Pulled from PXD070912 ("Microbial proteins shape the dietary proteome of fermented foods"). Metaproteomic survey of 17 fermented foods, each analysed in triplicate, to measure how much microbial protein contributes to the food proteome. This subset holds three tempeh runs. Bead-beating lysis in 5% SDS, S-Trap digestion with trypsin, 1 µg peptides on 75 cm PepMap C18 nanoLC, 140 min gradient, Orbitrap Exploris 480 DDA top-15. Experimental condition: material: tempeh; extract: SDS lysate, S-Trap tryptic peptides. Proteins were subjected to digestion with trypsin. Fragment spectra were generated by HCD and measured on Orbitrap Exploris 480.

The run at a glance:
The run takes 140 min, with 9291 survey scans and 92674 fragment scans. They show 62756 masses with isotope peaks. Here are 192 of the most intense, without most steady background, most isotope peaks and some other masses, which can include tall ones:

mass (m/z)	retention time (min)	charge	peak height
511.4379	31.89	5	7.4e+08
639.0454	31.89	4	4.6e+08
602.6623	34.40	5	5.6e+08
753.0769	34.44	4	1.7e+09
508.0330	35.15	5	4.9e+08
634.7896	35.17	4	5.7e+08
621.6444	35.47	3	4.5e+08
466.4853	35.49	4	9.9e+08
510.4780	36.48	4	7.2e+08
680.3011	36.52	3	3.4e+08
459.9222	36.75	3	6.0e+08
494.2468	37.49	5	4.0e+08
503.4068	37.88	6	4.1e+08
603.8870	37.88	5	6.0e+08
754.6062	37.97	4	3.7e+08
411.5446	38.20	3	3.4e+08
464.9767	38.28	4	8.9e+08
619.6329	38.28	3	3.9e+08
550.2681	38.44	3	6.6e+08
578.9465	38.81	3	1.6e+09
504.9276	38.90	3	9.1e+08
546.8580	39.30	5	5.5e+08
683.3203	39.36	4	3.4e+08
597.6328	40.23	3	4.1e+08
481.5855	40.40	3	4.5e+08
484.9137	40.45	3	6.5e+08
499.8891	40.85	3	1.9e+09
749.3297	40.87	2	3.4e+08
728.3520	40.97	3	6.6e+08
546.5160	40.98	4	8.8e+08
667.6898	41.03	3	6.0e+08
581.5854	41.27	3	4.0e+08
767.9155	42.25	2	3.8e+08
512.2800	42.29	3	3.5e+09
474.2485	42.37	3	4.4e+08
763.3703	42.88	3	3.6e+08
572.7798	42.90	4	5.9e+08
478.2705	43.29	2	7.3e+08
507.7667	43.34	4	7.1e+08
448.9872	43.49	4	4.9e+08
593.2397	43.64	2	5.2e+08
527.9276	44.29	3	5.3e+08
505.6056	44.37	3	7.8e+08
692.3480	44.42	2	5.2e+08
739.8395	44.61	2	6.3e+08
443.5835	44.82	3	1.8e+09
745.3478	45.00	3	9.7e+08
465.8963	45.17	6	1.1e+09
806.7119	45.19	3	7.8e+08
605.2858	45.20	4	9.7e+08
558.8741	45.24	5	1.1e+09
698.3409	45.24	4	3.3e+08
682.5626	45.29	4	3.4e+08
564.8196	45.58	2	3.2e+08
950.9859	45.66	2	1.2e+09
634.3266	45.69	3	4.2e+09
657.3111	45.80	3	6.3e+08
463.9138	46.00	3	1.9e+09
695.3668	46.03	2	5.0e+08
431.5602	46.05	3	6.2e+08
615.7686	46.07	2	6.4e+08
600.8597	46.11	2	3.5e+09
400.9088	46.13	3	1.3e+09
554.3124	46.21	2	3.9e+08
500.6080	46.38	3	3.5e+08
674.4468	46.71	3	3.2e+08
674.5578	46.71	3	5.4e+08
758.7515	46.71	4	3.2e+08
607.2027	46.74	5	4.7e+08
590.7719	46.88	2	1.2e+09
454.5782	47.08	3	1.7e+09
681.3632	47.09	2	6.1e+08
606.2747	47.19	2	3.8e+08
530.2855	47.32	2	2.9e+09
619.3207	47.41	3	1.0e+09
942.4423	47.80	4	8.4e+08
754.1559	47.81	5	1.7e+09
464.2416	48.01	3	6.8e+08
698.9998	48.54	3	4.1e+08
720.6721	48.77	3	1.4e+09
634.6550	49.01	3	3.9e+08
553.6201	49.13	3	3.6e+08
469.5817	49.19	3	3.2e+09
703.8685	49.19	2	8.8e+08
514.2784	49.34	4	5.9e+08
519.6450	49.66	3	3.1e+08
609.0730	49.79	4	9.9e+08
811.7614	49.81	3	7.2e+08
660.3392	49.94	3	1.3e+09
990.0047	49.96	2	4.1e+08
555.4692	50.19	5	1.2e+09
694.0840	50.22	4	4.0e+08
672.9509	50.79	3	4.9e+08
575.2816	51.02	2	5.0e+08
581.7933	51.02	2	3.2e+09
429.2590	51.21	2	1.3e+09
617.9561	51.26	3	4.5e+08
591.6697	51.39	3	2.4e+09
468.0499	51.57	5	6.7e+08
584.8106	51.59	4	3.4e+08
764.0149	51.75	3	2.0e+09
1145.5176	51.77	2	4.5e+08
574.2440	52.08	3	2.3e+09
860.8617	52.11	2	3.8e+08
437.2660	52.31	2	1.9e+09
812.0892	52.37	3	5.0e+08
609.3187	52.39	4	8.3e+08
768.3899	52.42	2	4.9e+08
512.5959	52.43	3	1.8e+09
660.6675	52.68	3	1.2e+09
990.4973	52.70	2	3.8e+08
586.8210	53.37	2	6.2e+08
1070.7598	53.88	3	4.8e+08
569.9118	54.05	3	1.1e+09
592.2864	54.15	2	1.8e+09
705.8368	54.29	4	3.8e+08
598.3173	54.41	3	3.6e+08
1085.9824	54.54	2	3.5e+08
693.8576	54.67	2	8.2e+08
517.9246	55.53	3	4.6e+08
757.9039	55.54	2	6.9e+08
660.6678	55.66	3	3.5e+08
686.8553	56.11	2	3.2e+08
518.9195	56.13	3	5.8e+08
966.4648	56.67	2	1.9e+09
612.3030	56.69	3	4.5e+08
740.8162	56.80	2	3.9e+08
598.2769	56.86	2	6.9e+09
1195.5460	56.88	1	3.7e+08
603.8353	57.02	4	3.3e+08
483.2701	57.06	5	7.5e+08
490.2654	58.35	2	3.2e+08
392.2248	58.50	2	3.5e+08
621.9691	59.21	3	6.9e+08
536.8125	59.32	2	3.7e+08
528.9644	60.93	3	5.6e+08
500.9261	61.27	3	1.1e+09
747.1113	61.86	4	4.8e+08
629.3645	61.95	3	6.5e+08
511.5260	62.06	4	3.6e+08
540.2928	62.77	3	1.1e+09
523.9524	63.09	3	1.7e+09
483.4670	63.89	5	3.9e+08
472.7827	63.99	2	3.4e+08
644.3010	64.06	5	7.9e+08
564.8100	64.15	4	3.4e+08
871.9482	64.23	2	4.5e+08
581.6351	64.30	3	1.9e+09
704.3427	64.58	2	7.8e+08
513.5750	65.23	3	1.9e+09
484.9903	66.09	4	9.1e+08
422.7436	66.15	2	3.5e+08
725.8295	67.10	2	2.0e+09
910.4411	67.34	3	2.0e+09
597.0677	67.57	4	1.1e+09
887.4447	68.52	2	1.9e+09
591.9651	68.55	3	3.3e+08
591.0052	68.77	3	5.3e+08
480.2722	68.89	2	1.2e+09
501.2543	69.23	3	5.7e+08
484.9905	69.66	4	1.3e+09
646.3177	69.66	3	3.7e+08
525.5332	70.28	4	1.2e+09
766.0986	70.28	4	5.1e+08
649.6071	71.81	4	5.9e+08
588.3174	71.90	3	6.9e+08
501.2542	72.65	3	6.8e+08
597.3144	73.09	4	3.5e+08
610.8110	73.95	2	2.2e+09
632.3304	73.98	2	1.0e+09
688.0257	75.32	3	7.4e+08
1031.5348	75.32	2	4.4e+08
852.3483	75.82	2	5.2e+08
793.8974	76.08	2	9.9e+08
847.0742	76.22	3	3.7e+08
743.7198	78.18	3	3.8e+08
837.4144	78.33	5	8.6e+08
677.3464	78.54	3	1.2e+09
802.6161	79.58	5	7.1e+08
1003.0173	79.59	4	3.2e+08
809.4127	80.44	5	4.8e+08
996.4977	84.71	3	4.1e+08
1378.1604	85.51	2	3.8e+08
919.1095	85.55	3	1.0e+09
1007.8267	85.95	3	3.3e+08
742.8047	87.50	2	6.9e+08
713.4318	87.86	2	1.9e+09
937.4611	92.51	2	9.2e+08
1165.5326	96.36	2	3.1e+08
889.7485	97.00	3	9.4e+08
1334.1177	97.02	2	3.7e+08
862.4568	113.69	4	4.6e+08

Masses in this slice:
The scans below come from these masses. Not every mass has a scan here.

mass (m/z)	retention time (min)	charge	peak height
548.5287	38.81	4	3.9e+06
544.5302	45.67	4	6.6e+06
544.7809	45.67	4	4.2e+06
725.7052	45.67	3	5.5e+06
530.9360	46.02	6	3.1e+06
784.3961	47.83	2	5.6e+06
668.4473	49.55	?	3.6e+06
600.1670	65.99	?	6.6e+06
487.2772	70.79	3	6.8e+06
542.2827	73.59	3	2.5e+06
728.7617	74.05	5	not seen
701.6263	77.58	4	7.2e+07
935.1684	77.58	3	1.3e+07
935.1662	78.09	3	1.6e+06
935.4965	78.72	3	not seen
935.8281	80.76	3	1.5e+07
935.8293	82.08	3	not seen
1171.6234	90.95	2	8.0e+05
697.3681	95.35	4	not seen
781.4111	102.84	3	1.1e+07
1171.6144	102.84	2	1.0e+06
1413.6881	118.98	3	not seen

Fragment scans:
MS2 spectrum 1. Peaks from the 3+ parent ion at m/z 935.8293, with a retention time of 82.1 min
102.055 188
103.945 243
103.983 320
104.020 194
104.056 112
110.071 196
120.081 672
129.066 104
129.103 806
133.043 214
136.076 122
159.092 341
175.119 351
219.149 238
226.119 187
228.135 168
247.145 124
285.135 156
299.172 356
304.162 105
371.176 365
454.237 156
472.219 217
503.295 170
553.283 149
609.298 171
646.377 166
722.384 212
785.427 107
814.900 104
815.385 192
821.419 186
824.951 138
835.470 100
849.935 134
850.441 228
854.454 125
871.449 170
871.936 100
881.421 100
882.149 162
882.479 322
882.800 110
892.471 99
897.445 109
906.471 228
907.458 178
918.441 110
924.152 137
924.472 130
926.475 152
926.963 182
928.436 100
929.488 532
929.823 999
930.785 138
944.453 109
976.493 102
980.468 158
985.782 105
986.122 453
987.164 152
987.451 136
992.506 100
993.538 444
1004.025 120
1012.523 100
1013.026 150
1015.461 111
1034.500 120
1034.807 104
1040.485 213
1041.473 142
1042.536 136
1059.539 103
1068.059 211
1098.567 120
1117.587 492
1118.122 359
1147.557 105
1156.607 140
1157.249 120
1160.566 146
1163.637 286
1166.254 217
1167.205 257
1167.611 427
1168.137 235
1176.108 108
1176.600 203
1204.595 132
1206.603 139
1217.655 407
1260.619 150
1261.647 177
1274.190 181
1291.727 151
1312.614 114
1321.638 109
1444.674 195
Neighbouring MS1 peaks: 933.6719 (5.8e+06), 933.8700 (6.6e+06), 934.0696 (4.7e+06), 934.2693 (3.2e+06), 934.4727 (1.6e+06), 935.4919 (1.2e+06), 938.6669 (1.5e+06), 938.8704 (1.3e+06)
Fragment annotation: 929.823 (prec-NH3+++), 929.488 (prec-H2O+++), 1117.587 (y20++), 993.538 (y9), 1217.655 (y22++), 371.176 (b3), 175.119 (y1), 882.479 (y16++), 1163.637 (y11), 850.441 (b15++ iso1), 906.471 (b16++), 472.219 (b4), 133.043 (a1), 722.384 (y6), 1068.059 (y19++), 1176.600 (b22-H2O++), 102.055 (Imm-E), 821.419 (b14++), 1274.190 (y23++), 609.298 (y5), 228.135 (int GIG), 646.377 (y12++), 882.149 (y24+++), 926.475 (b17-NH3++), 1291.727 (y12), 553.283 (b5-H2O), 824.951 (y15++), 849.935 (b15++), 136.076 (Imm-Y), 1004.025 (y18++), 1059.539 (y19-NH3++), 976.493 (y9-NH3), 835.470 (y7)
ID: C[Carbamidomethyl]PLTVVQSRN[Deamidated]ELDKGIGTIISSPYR selected as M+1 (0.85); else C[Carbamidomethyl]PLTVVQ[Deamidated]SRNELDKGIGTIISSPYR selected as M+1 (0.05)

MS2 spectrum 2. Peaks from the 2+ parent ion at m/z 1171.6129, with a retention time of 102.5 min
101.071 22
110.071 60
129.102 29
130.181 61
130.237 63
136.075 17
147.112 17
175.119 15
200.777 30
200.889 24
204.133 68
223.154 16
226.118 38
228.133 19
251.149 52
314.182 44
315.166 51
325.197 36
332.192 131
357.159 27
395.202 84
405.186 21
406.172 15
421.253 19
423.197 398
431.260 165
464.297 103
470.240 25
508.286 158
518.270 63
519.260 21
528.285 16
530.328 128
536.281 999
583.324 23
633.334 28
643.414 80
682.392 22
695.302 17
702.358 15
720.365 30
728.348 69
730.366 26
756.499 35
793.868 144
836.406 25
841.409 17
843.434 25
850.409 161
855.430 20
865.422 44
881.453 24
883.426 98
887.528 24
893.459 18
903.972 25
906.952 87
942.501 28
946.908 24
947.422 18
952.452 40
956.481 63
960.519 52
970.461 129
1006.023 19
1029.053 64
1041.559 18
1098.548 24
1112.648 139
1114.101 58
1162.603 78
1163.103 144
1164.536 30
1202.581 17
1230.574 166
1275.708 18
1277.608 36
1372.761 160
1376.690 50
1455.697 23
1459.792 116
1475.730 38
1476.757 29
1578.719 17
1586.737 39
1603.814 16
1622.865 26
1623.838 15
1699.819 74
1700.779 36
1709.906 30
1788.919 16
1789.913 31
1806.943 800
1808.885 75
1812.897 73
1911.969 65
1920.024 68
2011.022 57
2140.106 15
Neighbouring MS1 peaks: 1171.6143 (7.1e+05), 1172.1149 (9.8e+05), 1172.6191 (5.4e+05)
Fragment annotation: 536.281 (b5), 1806.943 (y16), 423.197 (b4), 1230.574 (b11), 431.260 (y4), 850.409 (b15++), 1372.761 (y12), 508.286 (a5), 1163.103 (prec-NH3++), 793.868 (b14++), 1112.648 (y10), 332.192 (y3), 970.461 (b9), 530.328 (y5), 1459.792 (y13), 883.426 (b8), 906.952 (b16++), 395.202 (a4), 643.414 (y6), 1162.603 (prec-H2O++), 1699.819 (b15), 1812.897 (b16), 728.348 (b13++), 204.133 (y2), 1920.024 (y17), 1911.969 (b17), 1029.053 (y18++), 518.270 (b5-H2O), 956.481 (b17++), 110.071 (Imm-H), 1114.101 (y20++), 2011.022 (b18), 251.149 (int LH), 960.519 (y17++), 315.166 (y3-NH3), 865.422 (b8-H2O), 314.182 (y3-H2O), 952.452 (b9-H2O), 1586.737 (b14), 226.118 (int PQ), 756.499 (y7), 1789.913 (y16-NH3), 1709.906 (y15), 720.365 (b7), 129.102 (y1-H2O), 633.334 (b6), 357.159 (int PQM), 1622.865 (y14), 470.240 (int PQMI), 903.972 (y16++), 887.528 (y8), 1098.548 (b20++), 1455.697 (b13), 583.324 (int PQMII), 682.392 (int PQMIIV), 101.071 (Imm-Q), 405.186 (b4-H2O), 519.260 (b5-NH3), 855.430 (a8), 421.253 (int GLHL), 228.133 (int VQ), 1006.023 (b18++), 1275.708 (y11), 136.075 (Imm-Y), 695.302 (int PSYSPY), 1202.581 (a11), 147.112 (y1), 841.409 (b15-H2O++), 1788.919 (y16-H2O), 223.154 (int LH-CO), 406.172 (b4-NH3), 702.358 (b7-H2O)
ID: N[Deamidated]GLHLPSYSPYPQMIIVVQGK (0.98)

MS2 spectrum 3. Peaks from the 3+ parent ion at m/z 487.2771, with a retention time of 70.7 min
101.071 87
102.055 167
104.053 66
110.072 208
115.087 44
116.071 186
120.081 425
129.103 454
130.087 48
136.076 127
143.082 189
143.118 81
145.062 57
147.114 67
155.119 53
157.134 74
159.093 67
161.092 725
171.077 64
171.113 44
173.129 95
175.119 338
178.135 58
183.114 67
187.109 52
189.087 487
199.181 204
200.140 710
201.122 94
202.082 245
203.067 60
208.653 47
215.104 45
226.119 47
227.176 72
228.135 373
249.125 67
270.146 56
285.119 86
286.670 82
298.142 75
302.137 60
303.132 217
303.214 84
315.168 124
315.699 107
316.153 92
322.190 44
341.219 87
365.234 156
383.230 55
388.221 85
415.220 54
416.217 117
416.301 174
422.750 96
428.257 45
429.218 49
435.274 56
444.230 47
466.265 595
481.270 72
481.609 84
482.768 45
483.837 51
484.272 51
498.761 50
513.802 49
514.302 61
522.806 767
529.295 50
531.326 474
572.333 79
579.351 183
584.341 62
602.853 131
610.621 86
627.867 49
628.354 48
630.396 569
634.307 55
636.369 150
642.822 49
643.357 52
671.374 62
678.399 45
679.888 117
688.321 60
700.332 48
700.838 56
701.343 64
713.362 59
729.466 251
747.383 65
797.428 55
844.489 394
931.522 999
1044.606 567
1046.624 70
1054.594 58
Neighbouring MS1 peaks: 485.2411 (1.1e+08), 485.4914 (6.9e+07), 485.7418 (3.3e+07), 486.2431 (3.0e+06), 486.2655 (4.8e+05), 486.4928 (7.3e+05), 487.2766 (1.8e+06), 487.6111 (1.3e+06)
Fragment annotation: -
ID: none found

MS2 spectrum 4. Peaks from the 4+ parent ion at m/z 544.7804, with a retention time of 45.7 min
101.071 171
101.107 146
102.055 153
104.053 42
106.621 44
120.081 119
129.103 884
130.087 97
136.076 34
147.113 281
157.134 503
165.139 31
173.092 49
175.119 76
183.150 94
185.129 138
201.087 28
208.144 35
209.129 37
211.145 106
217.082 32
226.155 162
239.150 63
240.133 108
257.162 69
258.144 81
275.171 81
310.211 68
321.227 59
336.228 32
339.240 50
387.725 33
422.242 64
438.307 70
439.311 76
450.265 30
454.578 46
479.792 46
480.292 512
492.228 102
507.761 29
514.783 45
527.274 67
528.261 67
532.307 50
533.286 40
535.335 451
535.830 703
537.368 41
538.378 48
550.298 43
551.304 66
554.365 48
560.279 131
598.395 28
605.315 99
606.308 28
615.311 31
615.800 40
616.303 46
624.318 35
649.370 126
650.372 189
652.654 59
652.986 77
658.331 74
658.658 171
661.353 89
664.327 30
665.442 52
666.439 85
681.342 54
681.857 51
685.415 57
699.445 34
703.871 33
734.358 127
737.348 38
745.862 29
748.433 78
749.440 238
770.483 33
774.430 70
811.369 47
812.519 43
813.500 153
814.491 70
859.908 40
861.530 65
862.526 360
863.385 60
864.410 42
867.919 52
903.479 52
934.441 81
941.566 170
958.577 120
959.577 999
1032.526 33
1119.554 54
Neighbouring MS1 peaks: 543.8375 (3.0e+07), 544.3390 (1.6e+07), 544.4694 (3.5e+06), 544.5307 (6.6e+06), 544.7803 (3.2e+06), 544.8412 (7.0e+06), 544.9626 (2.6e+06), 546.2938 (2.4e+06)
Fragment annotation: 129.103 (y1-H2O), 157.134 (a2), 147.113 (y1), 101.071 (Imm-Q), 102.055 (Imm-E), 101.107 (Imm-K), 185.129 (b2), 560.279 (y9++), 130.087 (y1-NH3), 661.353 (y5), 275.171 (y2), 258.144 (y2-NH3), 774.430 (y6), 257.162 (y2-H2O), 685.415 (b6), 1119.554 (y9), 681.342 (y11++), 867.919 (y14++), 903.479 (y7), 532.307 (y4), 554.365 (b5), 811.369 (y13++), 616.303 (y10-NH3++ iso1), 104.053 (Imm-M), 615.800 (y10-NH3++), 737.348 (y12-NH3++), 624.318 (y10++), 1032.526 (y8), 387.725 (y6++), 615.311 (y10-H2O++), 664.327 (y16+++), 507.761 (y8-H2O++), 745.862 (y12++)
ID: ALQKIMENQSEELEEKQK selected as M+1 (0.99)

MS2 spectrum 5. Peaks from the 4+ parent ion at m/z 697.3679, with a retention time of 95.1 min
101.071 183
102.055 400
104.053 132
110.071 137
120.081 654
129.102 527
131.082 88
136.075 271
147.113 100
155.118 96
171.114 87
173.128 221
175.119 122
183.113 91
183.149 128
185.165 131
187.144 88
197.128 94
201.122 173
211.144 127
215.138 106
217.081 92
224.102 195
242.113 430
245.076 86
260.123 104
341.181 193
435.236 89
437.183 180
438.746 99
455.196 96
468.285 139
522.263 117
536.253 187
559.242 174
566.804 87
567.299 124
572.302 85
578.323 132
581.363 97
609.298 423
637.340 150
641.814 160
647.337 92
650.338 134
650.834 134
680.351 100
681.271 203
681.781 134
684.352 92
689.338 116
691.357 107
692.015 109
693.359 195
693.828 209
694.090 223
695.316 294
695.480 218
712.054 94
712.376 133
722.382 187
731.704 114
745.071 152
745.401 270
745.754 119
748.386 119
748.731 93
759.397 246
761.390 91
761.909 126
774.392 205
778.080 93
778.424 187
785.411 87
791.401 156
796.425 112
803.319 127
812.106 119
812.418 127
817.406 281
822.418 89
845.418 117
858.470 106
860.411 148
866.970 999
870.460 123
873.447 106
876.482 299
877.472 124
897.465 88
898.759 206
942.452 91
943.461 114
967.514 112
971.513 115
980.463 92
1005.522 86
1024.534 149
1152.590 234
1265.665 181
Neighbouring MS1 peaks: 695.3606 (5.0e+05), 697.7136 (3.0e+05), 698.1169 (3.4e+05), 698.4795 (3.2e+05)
Fragment annotation: 609.298 (y5), 102.055 (Imm-E), 136.075 (Imm-Y), 745.401 (y20+++ iso1), 722.382 (y6), 536.253 (b5-H2O), 101.071 (Imm-Q), 437.183 (b4-H2O), 745.071 (y20+++), 1024.534 (b9), 812.418 (b14++), 175.119 (y1), 522.263 (y4), 873.447 (y16-NH3++), 455.196 (b4), 712.054 (y19+++), 778.080 (y21+++), 435.236 (y3), 897.465 (b16++)
ID: C[Pyro-carbamidomethyl]PLTVVQSRNELDKGIGTIISSPYR (0.35); else none of these (0.65)

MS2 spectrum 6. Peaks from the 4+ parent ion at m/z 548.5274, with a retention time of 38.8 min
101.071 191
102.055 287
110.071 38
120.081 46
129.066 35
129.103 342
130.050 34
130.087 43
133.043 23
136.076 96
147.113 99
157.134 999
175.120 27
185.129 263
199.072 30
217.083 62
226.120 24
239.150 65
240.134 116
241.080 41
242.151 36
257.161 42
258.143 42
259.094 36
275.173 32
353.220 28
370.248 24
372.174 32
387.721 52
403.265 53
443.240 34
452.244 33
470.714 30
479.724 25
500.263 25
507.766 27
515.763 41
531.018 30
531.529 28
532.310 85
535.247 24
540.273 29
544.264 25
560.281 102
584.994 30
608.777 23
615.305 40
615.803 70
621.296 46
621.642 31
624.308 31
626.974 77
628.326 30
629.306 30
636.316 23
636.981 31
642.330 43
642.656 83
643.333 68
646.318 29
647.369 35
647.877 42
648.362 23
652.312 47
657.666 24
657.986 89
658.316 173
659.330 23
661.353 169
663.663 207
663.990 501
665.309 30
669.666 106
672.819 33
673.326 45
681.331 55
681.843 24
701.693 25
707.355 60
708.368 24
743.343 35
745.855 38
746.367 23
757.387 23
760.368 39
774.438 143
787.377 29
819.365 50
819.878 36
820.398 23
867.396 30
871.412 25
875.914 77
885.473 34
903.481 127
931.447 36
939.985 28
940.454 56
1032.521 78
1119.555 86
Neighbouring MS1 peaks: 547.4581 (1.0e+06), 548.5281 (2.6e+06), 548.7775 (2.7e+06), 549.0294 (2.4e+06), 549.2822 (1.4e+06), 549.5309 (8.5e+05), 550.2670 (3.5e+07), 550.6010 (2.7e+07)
Fragment annotation: 157.134 (a2), 129.103 (y1-H2O), 102.055 (Imm-E), 185.129 (b2), 101.071 (Imm-Q), 661.353 (y5), 774.438 (y6), 903.481 (y7), 669.666 (y16+++), 560.281 (y9++), 147.113 (y1), 1119.555 (y9), 532.310 (y4), 1032.521 (y8), 626.974 (y15+++), 875.914 (y14++), 615.803 (y10-NH3++), 217.083 (int SE), 707.355 (y17+++), 681.331 (y11++), 403.265 (y3), 387.721 (y6++), 819.365 (y13++), 673.326 (y11-NH3++ iso1), 130.087 (y1-NH3), 257.161 (y2-H2O), 258.143 (y2-NH3), 241.080 (int EE-H2O), 615.305 (y10-H2O++), 745.855 (y12++), 242.151 (int LQ), 931.447 (y15-NH3++), 259.094 (int EE), 443.240 (y7-H2O++), 885.473 (y7-H2O), 452.244 (y7++), 672.819 (y11-NH3++), 275.173 (y2), 372.174 (int EEL), 624.308 (y10++), 199.072 (int SE-H2O), 867.396 (y14-NH3++), 787.377 (y13-CH4SO++), 507.766 (y8-H2O++), 370.248 (int LQK)
ID: ALQKIM[Oxidation]ENQSEELEEKQK (0.99)

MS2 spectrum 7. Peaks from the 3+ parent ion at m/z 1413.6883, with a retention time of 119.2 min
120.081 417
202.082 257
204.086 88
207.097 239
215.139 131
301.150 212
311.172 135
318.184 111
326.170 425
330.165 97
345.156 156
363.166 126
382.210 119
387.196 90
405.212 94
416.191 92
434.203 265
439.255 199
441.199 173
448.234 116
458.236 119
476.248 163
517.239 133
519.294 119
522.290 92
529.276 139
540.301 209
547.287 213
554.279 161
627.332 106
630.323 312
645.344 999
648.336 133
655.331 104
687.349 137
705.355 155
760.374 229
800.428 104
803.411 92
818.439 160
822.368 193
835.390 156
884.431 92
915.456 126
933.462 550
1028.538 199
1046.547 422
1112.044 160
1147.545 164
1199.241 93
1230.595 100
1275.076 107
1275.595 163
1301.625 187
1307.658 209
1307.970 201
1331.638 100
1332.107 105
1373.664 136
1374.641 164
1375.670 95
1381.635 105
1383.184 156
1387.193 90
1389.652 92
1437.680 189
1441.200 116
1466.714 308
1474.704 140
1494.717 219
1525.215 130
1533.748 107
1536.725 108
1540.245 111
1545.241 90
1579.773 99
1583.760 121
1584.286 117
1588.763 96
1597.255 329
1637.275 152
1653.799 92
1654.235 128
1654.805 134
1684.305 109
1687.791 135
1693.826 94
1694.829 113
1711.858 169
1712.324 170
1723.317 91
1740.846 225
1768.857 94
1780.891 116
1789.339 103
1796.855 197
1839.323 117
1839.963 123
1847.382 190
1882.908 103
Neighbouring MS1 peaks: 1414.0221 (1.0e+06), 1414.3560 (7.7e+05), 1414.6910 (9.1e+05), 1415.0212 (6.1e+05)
Fragment annotation: 120.081 (Imm-F), 202.082 (b2), 1740.846 (y32++), 547.287 (y4), 301.150 (b3), 1796.855 (b16-NH3), 1374.641 (y26-NH3++), 1383.184 (y26++), 1474.704 (b13), 529.276 (y4-H2O), 1525.215 (y28-NH3++), 1533.748 (y14)
ID: SNVFDPVSLDVWDPLEGFPFSTANAGESSAIANTRVDWK (0.60); else none of these (0.40)

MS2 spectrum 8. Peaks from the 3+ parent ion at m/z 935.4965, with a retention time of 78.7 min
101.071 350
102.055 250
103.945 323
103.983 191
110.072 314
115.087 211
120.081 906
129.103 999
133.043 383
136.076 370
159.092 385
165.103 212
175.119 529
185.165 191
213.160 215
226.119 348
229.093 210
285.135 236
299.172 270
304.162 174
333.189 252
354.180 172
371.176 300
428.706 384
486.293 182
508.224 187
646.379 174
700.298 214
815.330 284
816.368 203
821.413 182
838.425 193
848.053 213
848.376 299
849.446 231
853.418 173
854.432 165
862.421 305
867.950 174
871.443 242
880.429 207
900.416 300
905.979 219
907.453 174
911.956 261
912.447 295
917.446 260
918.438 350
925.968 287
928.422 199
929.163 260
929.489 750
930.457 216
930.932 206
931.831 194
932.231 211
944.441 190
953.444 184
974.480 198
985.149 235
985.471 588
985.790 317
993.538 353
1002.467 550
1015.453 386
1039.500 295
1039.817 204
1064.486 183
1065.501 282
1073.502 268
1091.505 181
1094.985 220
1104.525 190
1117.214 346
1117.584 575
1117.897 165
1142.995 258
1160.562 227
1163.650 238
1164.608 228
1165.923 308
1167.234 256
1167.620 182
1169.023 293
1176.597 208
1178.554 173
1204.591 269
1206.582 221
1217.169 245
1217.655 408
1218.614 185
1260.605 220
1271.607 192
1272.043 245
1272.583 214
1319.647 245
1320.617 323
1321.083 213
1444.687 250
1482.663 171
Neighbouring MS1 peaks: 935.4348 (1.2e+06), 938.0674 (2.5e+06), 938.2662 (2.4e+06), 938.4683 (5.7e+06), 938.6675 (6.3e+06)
Fragment annotation: 929.489 (prec-H2O+++), 1117.584 (y20++), 175.119 (y1), 1217.655 (y22++), 133.043 (a1), 136.076 (Imm-Y), 993.538 (y9), 101.071 (Imm-Q), 371.176 (b3), 925.968 (b17-H2O++), 102.055 (Imm-E), 1163.650 (y11), 821.413 (b14++), 646.379 (y12++)
ID: C[Carbamidomethyl]PLTVVQSRN[Deamidated]ELDKGIGTIISSPYR (0.25); else C[Carbamidomethyl]PLTVVQ[Deamidated]SRNELDKGIGTIISSPYR (0.10); else C[Carbamidomethyl]PLTVVQSRNELDKGIGTIISSPYR selected as M+1 (0.10); else none of these (0.55)

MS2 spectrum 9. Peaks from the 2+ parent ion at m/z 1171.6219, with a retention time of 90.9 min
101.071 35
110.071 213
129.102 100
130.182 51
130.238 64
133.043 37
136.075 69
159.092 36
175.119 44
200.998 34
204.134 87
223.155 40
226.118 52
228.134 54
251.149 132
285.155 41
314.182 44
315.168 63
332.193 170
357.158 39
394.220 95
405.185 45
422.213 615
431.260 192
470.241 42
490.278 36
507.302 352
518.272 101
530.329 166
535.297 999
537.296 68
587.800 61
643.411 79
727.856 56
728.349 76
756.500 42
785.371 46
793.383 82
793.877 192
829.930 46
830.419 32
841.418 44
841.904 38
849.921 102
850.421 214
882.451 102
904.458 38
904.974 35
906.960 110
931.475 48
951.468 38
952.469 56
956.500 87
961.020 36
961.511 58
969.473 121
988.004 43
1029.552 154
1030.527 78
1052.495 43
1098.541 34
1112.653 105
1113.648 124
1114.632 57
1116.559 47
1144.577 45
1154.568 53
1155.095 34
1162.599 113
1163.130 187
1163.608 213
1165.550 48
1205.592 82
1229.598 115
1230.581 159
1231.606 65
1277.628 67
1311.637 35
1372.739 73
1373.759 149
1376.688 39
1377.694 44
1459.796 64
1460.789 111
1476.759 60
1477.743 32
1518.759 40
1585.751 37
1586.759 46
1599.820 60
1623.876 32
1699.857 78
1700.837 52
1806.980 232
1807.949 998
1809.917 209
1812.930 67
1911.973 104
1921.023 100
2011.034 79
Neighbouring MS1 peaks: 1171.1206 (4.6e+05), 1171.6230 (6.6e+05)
Same precursor as scan 2, but 12 min earlier. A modification may sit on another residue here, which would move the fragments between the two sites. Recurring here: scan 2's b18, b20++, y2, y3, y4, y5, y6 and y7.
Fragment annotation: 535.297 (b5), 1807.949 (y16), 422.213 (b4), 507.302 (a5), 850.421 (b15++), 110.071 (Imm-H), 431.260 (y4), 793.877 (b14++), 332.193 (y3), 530.329 (y5), 1029.552 (y18++), 1373.759 (y12), 251.149 (int LH), 1113.648 (y10), 969.473 (b9), 1229.598 (b11), 1162.599 (prec-H2O++), 1460.789 (y13), 906.960 (b16++), 1911.973 (b17), 882.451 (b8), 518.272 (b5-NH3), 129.102 (y1-H2O), 1921.023 (y17), 394.220 (a4), 956.500 (b17++), 204.134 (y2), 643.411 (y6), 2011.034 (b18), 728.349 (b13++), 136.075 (Imm-Y), 1812.930 (b16), 315.168 (y3-NH3), 952.469 (b9-NH3), 228.134 (int VQ), 785.371 (b14-NH3++), 1586.759 (b14), 405.185 (b4-NH3), 314.182 (y3-H2O), 841.418 (b15-H2O++), 756.500 (y7), 285.155 (b3), 223.155 (int LH-CO), 841.904 (b15-NH3++), 951.468 (b9-H2O), 904.458 (y16++), 961.020 (y17++), 101.071 (Imm-Q), 1098.541 (b20++), 1623.876 (y14)
ID: NGLHLPSYSPYPQ[Deamidated]MIIVVQGK (0.85); else none of these (0.15)

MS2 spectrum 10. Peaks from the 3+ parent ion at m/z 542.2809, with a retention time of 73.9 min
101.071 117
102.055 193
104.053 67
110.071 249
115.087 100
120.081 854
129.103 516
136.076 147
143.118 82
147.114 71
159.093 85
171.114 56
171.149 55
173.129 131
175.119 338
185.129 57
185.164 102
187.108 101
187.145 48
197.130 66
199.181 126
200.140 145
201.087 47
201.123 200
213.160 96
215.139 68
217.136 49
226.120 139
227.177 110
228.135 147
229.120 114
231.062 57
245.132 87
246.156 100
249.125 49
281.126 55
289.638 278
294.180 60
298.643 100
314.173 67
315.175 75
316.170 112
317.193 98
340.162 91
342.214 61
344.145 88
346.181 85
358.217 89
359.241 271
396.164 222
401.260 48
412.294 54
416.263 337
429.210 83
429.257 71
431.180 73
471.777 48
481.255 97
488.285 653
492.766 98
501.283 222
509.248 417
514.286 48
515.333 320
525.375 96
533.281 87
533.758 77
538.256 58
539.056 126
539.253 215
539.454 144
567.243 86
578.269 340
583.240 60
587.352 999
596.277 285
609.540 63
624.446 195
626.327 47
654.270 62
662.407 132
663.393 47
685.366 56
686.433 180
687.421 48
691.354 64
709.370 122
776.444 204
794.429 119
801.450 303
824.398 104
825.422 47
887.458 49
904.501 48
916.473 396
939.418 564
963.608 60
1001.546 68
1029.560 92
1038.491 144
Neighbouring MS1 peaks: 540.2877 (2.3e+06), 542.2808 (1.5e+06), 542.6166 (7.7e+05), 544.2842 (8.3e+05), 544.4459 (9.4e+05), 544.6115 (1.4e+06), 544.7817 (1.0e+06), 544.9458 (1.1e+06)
Fragment annotation: 587.352 (y5), 488.285 (y4), 939.418 (b9), 509.248 (b5), 916.473 (y8), 578.269 (b6-H2O), 175.119 (y1), 801.450 (y7), 596.277 (b6), 289.638 (b6-H2O++), 359.241 (y3), 110.071 (Imm-H), 396.164 (b4), 201.123 (int IS), 102.055 (Imm-E), 228.135 (int NI), 200.140 (int NI-CO), 1038.491 (b10), 173.129 (int IS-CO), 709.370 (b7), 229.120 (int LD), 824.398 (b8), 246.156 (y2), 298.643 (b6++), 481.255 (a5), 1029.560 (y9), 344.145 (int LDD), 346.181 (b7-H2O++), 431.180 (int SLDD), 314.173 (int DVV), 691.354 (b7-H2O), 342.214 (y3-NH3), 294.180 (y5++), 231.062 (int DD), 185.129 (int IA)
ID: HSGNISLDDVVEIAR (0.99)

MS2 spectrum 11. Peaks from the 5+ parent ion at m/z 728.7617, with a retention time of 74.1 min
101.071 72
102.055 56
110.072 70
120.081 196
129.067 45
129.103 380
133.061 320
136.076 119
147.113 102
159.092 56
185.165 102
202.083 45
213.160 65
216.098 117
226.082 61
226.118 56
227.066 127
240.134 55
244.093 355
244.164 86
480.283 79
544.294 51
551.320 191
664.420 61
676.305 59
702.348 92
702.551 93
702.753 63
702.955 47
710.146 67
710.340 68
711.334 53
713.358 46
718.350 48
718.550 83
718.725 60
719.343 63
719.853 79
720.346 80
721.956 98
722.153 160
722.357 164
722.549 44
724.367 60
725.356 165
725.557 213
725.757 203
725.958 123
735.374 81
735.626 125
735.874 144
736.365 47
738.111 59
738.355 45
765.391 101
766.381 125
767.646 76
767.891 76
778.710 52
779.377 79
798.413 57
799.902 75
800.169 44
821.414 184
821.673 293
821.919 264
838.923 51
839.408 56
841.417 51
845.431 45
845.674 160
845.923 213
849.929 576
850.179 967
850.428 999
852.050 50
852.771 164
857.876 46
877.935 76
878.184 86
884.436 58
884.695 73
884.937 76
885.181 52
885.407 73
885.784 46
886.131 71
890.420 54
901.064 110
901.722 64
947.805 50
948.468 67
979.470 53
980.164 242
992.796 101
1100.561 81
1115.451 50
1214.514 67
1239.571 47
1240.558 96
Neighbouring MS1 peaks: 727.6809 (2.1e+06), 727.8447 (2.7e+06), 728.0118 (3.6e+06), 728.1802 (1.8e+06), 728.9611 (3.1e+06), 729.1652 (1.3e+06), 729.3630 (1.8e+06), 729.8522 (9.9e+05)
Fragment annotation: -
ID: unassigned

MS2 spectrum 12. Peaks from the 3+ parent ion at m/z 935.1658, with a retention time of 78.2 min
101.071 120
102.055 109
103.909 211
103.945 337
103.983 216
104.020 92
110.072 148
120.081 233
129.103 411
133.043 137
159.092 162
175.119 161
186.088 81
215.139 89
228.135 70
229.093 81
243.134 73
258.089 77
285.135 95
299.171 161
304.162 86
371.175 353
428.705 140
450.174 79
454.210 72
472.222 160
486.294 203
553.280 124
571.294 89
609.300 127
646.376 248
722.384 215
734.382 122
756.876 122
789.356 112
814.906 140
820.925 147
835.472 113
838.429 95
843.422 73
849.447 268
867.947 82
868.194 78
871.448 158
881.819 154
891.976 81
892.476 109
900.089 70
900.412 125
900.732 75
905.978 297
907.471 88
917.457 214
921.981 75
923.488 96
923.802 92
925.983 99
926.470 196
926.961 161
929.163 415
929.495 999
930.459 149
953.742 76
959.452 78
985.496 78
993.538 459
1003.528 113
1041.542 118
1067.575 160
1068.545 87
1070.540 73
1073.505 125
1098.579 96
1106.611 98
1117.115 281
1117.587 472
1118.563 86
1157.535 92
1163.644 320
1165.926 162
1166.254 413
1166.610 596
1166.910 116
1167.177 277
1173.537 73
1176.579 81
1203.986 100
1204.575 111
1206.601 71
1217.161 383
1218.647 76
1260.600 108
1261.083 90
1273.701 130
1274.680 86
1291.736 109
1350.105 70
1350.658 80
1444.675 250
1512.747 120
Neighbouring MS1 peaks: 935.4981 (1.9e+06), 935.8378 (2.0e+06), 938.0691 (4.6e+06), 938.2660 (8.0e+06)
Fragment annotation: 929.495 (prec-NH3+++), 993.538 (y9), 929.163 (prec-H2O+++), 1217.161 (y22++), 371.175 (b3), 1163.644 (y11), 905.978 (b16++), 646.376 (y12++), 722.384 (y6), 175.119 (y1), 472.222 (b4), 1067.575 (y19++), 881.819 (y24+++), 820.925 (b14++), 133.043 (a1), 1273.701 (y23++), 609.300 (y5), 553.280 (b5-H2O), 756.876 (b13++), 101.071 (Imm-Q), 1512.747 (b13), 1041.542 (b9), 1003.528 (y18++), 835.472 (y7), 102.055 (Imm-E), 1291.736 (y12), 925.983 (b17-NH3++), 1106.611 (y10), 215.139 (int LT), 571.294 (b5), 258.089 (b2), 243.134 (int EL), 454.210 (b4-H2O), 228.135 (int VQ)
ID: C[Carbamidomethyl]PLTVVQSRNELDKGIGTIISSPYR (0.99)

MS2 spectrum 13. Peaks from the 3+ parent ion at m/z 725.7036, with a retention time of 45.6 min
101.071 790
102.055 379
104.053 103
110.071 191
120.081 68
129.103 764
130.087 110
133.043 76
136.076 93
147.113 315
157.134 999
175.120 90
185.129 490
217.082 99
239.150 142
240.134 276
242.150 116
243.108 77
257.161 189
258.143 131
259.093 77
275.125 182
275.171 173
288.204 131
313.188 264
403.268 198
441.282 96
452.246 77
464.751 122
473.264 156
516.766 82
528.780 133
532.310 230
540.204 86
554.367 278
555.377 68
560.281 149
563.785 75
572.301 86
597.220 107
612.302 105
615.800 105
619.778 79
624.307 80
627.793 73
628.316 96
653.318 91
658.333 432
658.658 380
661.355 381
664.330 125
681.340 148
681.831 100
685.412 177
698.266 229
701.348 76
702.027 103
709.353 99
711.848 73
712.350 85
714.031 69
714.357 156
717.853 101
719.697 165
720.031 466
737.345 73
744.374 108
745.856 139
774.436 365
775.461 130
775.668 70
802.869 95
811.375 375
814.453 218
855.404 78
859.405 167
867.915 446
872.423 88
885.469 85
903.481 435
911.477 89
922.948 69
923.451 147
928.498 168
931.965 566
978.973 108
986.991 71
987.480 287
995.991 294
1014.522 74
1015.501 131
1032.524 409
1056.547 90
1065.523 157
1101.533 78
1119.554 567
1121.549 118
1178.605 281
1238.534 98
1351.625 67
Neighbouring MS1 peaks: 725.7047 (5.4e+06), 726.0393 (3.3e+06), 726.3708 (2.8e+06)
Relative to scan 6, the neutral mass is about 15.99 Da lighter. The peaks in common include that scan's y7, y7++, y8, y9, y9++, y10++, y11++ and y12++. Shifted by that mass, divided by the ion's charge: scan 6's y13++ to 811.375, y14++ to 867.915, y16+++ to 664.330, y17+++ to 702.027.
Fragment annotation: 157.134 (a2), 101.071 (Imm-Q), 129.103 (y1-H2O), 1119.554 (y9), 931.965 (y15++), 185.129 (b2), 720.031 (prec-NH3+++), 867.915 (y14++), 903.481 (y7), 1032.524 (y8), 661.355 (y5), 102.055 (Imm-E), 811.375 (y13++), 774.436 (y6), 147.113 (y1), 995.991 (y16++), 987.480 (y16-NH3++), 554.367 (b5), 313.188 (b3), 532.310 (y4), 814.453 (b7), 403.268 (y3), 257.161 (y2-H2O), 685.412 (b6), 275.171 (y2), 928.498 (b8), 859.405 (y14-NH3++), 719.697 (prec-H2O+++), 560.281 (y9++), 681.340 (y11++), 923.451 (y15-NH3++), 745.856 (y12++), 528.780 (b9++), 258.143 (y2-NH3), 1015.501 (y8-NH3), 664.330 (y16+++), 464.751 (b8++), 242.150 (int LQ), 130.087 (y1-NH3), 615.800 (y10-NH3++), 104.053 (Imm-M), 702.027 (y17+++), 217.082 (int SE), 441.282 (b4), 802.869 (y13-NH3++), 1056.547 (b9), 911.477 (b8-NH3), 572.301 (b10++), 885.469 (y7-H2O), 516.766 (y8++), 624.307 (y10++), 1101.533 (y9-H2O), 452.246 (y7++), 259.093 (int EE), 243.108 (int NQ), 701.348 (b12++), 563.785 (b10-NH3++), 1014.522 (y8-H2O), 737.345 (y12-NH3++), 986.991 (y16-H2O++), 922.948 (y15-H2O++)
ID: ALQKIMENQSEELEEKQK (0.99)

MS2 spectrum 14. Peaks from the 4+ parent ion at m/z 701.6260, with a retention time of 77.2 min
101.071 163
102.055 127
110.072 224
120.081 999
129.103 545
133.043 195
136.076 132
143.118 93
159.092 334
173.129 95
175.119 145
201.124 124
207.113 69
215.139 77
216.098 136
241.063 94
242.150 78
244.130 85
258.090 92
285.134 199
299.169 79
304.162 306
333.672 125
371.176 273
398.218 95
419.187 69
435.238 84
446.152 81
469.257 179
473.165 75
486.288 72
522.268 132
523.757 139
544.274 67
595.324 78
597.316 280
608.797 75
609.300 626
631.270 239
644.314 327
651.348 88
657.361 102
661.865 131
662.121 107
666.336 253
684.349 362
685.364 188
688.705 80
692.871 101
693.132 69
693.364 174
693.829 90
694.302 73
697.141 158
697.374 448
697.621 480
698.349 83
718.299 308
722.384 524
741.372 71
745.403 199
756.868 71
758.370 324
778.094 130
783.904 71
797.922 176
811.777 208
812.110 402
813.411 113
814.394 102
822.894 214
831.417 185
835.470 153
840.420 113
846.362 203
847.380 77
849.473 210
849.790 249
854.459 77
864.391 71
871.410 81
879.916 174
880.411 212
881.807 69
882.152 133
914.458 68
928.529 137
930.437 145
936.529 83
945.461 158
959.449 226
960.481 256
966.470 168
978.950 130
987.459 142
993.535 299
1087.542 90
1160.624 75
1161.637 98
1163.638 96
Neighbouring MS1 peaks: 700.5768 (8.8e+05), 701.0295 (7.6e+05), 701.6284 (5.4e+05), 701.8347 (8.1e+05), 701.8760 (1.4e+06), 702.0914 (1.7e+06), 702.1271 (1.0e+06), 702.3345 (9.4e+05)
The same neutral mass as scan 12, at another charge. Recurring here: that scan's b2, b3, y1, y5, y6, y7, y9 and y11.
Fragment annotation: 609.300 (y5), 722.384 (y6), 697.621 (prec-NH3++++ iso1), 697.374 (prec-NH3++++), 812.110 (y22+++ iso1), 993.535 (y9), 371.176 (b3), 849.473 (y23+++), 811.777 (y22+++), 133.043 (a1), 101.071 (Imm-Q), 835.470 (y7), 175.119 (y1), 522.268 (y4), 136.076 (Imm-Y), 778.094 (y21+++), 102.055 (Imm-E), 1163.638 (y11), 258.090 (b2), 435.238 (y3)
ID: C[Carbamidomethyl]PLTVVQSRNELDKGIGTIISSPYR (0.99)
Probably co-isolated: HFLAQSFNTNEDIAEKLQSPDDER, charge 4, m/z 701.83; its peaks: 285.134 (b2), 304.162 (y2), 398.218 (b3), 419.187 (y3), 469.257 (b4), 597.316 (b5), 631.270 (y5), 684.349 (b6), 718.299 (y6), 831.417 (b7), 846.362 (y7), 945.461 (b8), 959.449 (y8), 1087.542 (y9)

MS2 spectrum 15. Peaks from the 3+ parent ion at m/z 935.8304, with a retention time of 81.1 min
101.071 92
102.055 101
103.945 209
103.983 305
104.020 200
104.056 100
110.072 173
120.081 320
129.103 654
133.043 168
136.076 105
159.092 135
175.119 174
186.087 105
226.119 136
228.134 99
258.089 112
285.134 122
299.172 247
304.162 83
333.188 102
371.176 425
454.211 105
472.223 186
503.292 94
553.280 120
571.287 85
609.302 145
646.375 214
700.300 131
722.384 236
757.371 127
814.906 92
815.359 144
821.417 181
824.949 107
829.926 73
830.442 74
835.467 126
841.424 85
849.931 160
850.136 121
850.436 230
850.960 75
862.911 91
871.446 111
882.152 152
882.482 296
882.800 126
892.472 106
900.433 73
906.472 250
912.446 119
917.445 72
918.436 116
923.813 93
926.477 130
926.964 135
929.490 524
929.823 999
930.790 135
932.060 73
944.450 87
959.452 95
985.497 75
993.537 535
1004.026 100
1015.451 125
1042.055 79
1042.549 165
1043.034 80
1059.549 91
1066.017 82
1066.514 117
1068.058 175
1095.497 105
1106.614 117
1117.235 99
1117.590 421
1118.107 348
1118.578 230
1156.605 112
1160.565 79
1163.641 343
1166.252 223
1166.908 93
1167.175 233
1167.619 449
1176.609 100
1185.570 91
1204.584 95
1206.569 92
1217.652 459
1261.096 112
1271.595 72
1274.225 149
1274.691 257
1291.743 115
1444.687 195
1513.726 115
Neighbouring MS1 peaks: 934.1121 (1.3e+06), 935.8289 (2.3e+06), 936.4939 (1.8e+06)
Fragment annotation: 929.823 (prec-NH3+++), 993.537 (y9), 929.490 (prec-H2O+++), 1217.652 (y22++), 371.176 (b3), 1117.590 (y20++), 1163.641 (y11), 882.482 (y24+++ iso1), 906.472 (b16++), 722.384 (y6), 850.436 (b15++ iso1), 646.375 (y12++), 472.223 (b4), 821.417 (b14++), 1068.058 (y19++), 175.119 (y1), 133.043 (a1), 1042.549 (b19++ iso1), 849.931 (b15++), 882.152 (y24+++), 609.302 (y5), 926.477 (b17-NH3++), 757.371 (b13++), 835.467 (y7), 553.280 (b5-H2O), 1106.614 (y10), 1513.726 (b13), 1291.743 (y12), 258.089 (b2), 824.949 (y15++), 136.076 (Imm-Y), 454.211 (b4-H2O), 102.055 (Imm-E), 1176.609 (b22-H2O++), 1004.026 (y18++), 228.134 (int VQ), 101.071 (Imm-Q), 1059.549 (y19-NH3++), 571.287 (b5), 841.424 (b15-NH3++), 1042.055 (b19++), 985.497 (b18++)
ID: C[Carbamidomethyl]PLTVVQSRN[Deamidated]ELDKGIGTIISSPYR selected as M+1 (0.85); else none of these (0.15)

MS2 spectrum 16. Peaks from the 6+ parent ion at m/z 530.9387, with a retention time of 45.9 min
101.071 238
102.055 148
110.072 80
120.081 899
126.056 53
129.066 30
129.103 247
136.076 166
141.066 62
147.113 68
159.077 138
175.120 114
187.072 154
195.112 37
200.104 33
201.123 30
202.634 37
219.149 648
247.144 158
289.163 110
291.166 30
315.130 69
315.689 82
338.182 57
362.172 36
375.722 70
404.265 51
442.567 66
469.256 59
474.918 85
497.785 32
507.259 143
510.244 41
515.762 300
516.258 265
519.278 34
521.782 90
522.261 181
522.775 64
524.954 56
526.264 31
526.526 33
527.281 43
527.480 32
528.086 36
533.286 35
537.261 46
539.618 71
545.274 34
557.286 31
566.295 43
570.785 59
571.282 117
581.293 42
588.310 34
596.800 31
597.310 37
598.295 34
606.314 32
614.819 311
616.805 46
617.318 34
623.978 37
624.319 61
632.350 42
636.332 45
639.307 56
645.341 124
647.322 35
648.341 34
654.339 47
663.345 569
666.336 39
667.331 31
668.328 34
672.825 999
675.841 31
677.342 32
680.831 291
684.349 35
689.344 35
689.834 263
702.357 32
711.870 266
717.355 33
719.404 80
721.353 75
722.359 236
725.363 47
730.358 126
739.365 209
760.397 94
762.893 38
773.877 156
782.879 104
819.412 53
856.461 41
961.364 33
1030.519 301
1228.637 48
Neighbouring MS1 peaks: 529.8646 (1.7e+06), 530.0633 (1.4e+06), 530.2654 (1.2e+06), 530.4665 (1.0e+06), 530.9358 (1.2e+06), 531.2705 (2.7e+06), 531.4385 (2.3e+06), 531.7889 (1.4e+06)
Fragment annotation: 120.081 (Imm-F), 663.345 (y12++), 614.819 (y11++), 680.831 (b13-H2O++), 711.870 (y13++), 689.834 (b13++), 101.071 (Imm-Q), 739.365 (b14++), 522.261 (b15+++), 773.877 (b15-H2O++), 187.072 (b2), 102.055 (Imm-E), 507.259 (y14+++), 159.077 (a2), 730.358 (b14-H2O++), 175.120 (y1), 782.879 (b15++), 760.397 (y14++), 474.918 (y13+++), 719.404 (y6), 110.072 (Imm-H), 539.618 (y15+++), 315.130 (b3), 442.567 (y12+++), 522.775 (y9++), 338.182 (int HSI), 639.307 (b12++), 404.265 (y3), 1228.637 (y11), 654.339 (y19+++), 537.261 (b10++), 566.295 (y10++), 856.461 (y7), 202.634 (y3++), 195.112 (int PP), 200.104 (int QA), 606.314 (y11-NH3++), 557.286 (y10-H2O++), 201.123 (int TV)
ID: GEQAPRPAHEFGTVSPPPPPSSTHSIDTKR (0.99)

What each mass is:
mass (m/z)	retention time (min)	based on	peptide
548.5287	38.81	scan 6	ALQKIM[Oxidation]ENQSEELEEKQK
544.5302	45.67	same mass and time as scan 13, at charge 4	ALQKIMENQSEELEEKQK
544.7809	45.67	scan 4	ALQKIMENQSEELEEKQK selected as M+1
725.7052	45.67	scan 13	ALQKIMENQSEELEEKQK
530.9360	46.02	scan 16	GEQAPRPAHEFGTVSPPPPPSSTHSIDTKR
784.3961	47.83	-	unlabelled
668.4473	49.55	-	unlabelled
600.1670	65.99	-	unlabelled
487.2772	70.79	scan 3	unlabelled
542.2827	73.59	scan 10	HSGNISLDDVVEIAR
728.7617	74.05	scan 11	unlabelled
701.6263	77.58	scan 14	C[Carbamidomethyl]PLTVVQSRNELDKGIGTIISSPYR
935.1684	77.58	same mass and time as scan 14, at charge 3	C[Carbamidomethyl]PLTVVQSRNELDKGIGTIISSPYR
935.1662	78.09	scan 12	C[Carbamidomethyl]PLTVVQSRNELDKGIGTIISSPYR
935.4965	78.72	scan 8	C[Carbamidomethyl]PLTVVQSRN[Deamidated]ELDKGIGTIISSPYR (only a guess)
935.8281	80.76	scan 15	C[Carbamidomethyl]PLTVVQSRN[Deamidated]ELDKGIGTIISSPYR selected as M+1
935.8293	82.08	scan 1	C[Carbamidomethyl]PLTVVQSRN[Deamidated]ELDKGIGTIISSPYR selected as M+1
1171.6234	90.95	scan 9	NGLHLPSYSPYPQ[Deamidated]MIIVVQGK
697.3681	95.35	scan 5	C[Pyro-carbamidomethyl]PLTVVQSRNELDKGIGTIISSPYR (only a guess)
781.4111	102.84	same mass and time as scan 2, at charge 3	N[Deamidated]GLHLPSYSPYPQMIIVVQGK
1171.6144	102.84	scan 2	N[Deamidated]GLHLPSYSPYPQMIIVVQGK
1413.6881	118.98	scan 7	SNVFDPVSLDVWDPLEGFPFSTANAGESSAIANTRVDWK (uncertain)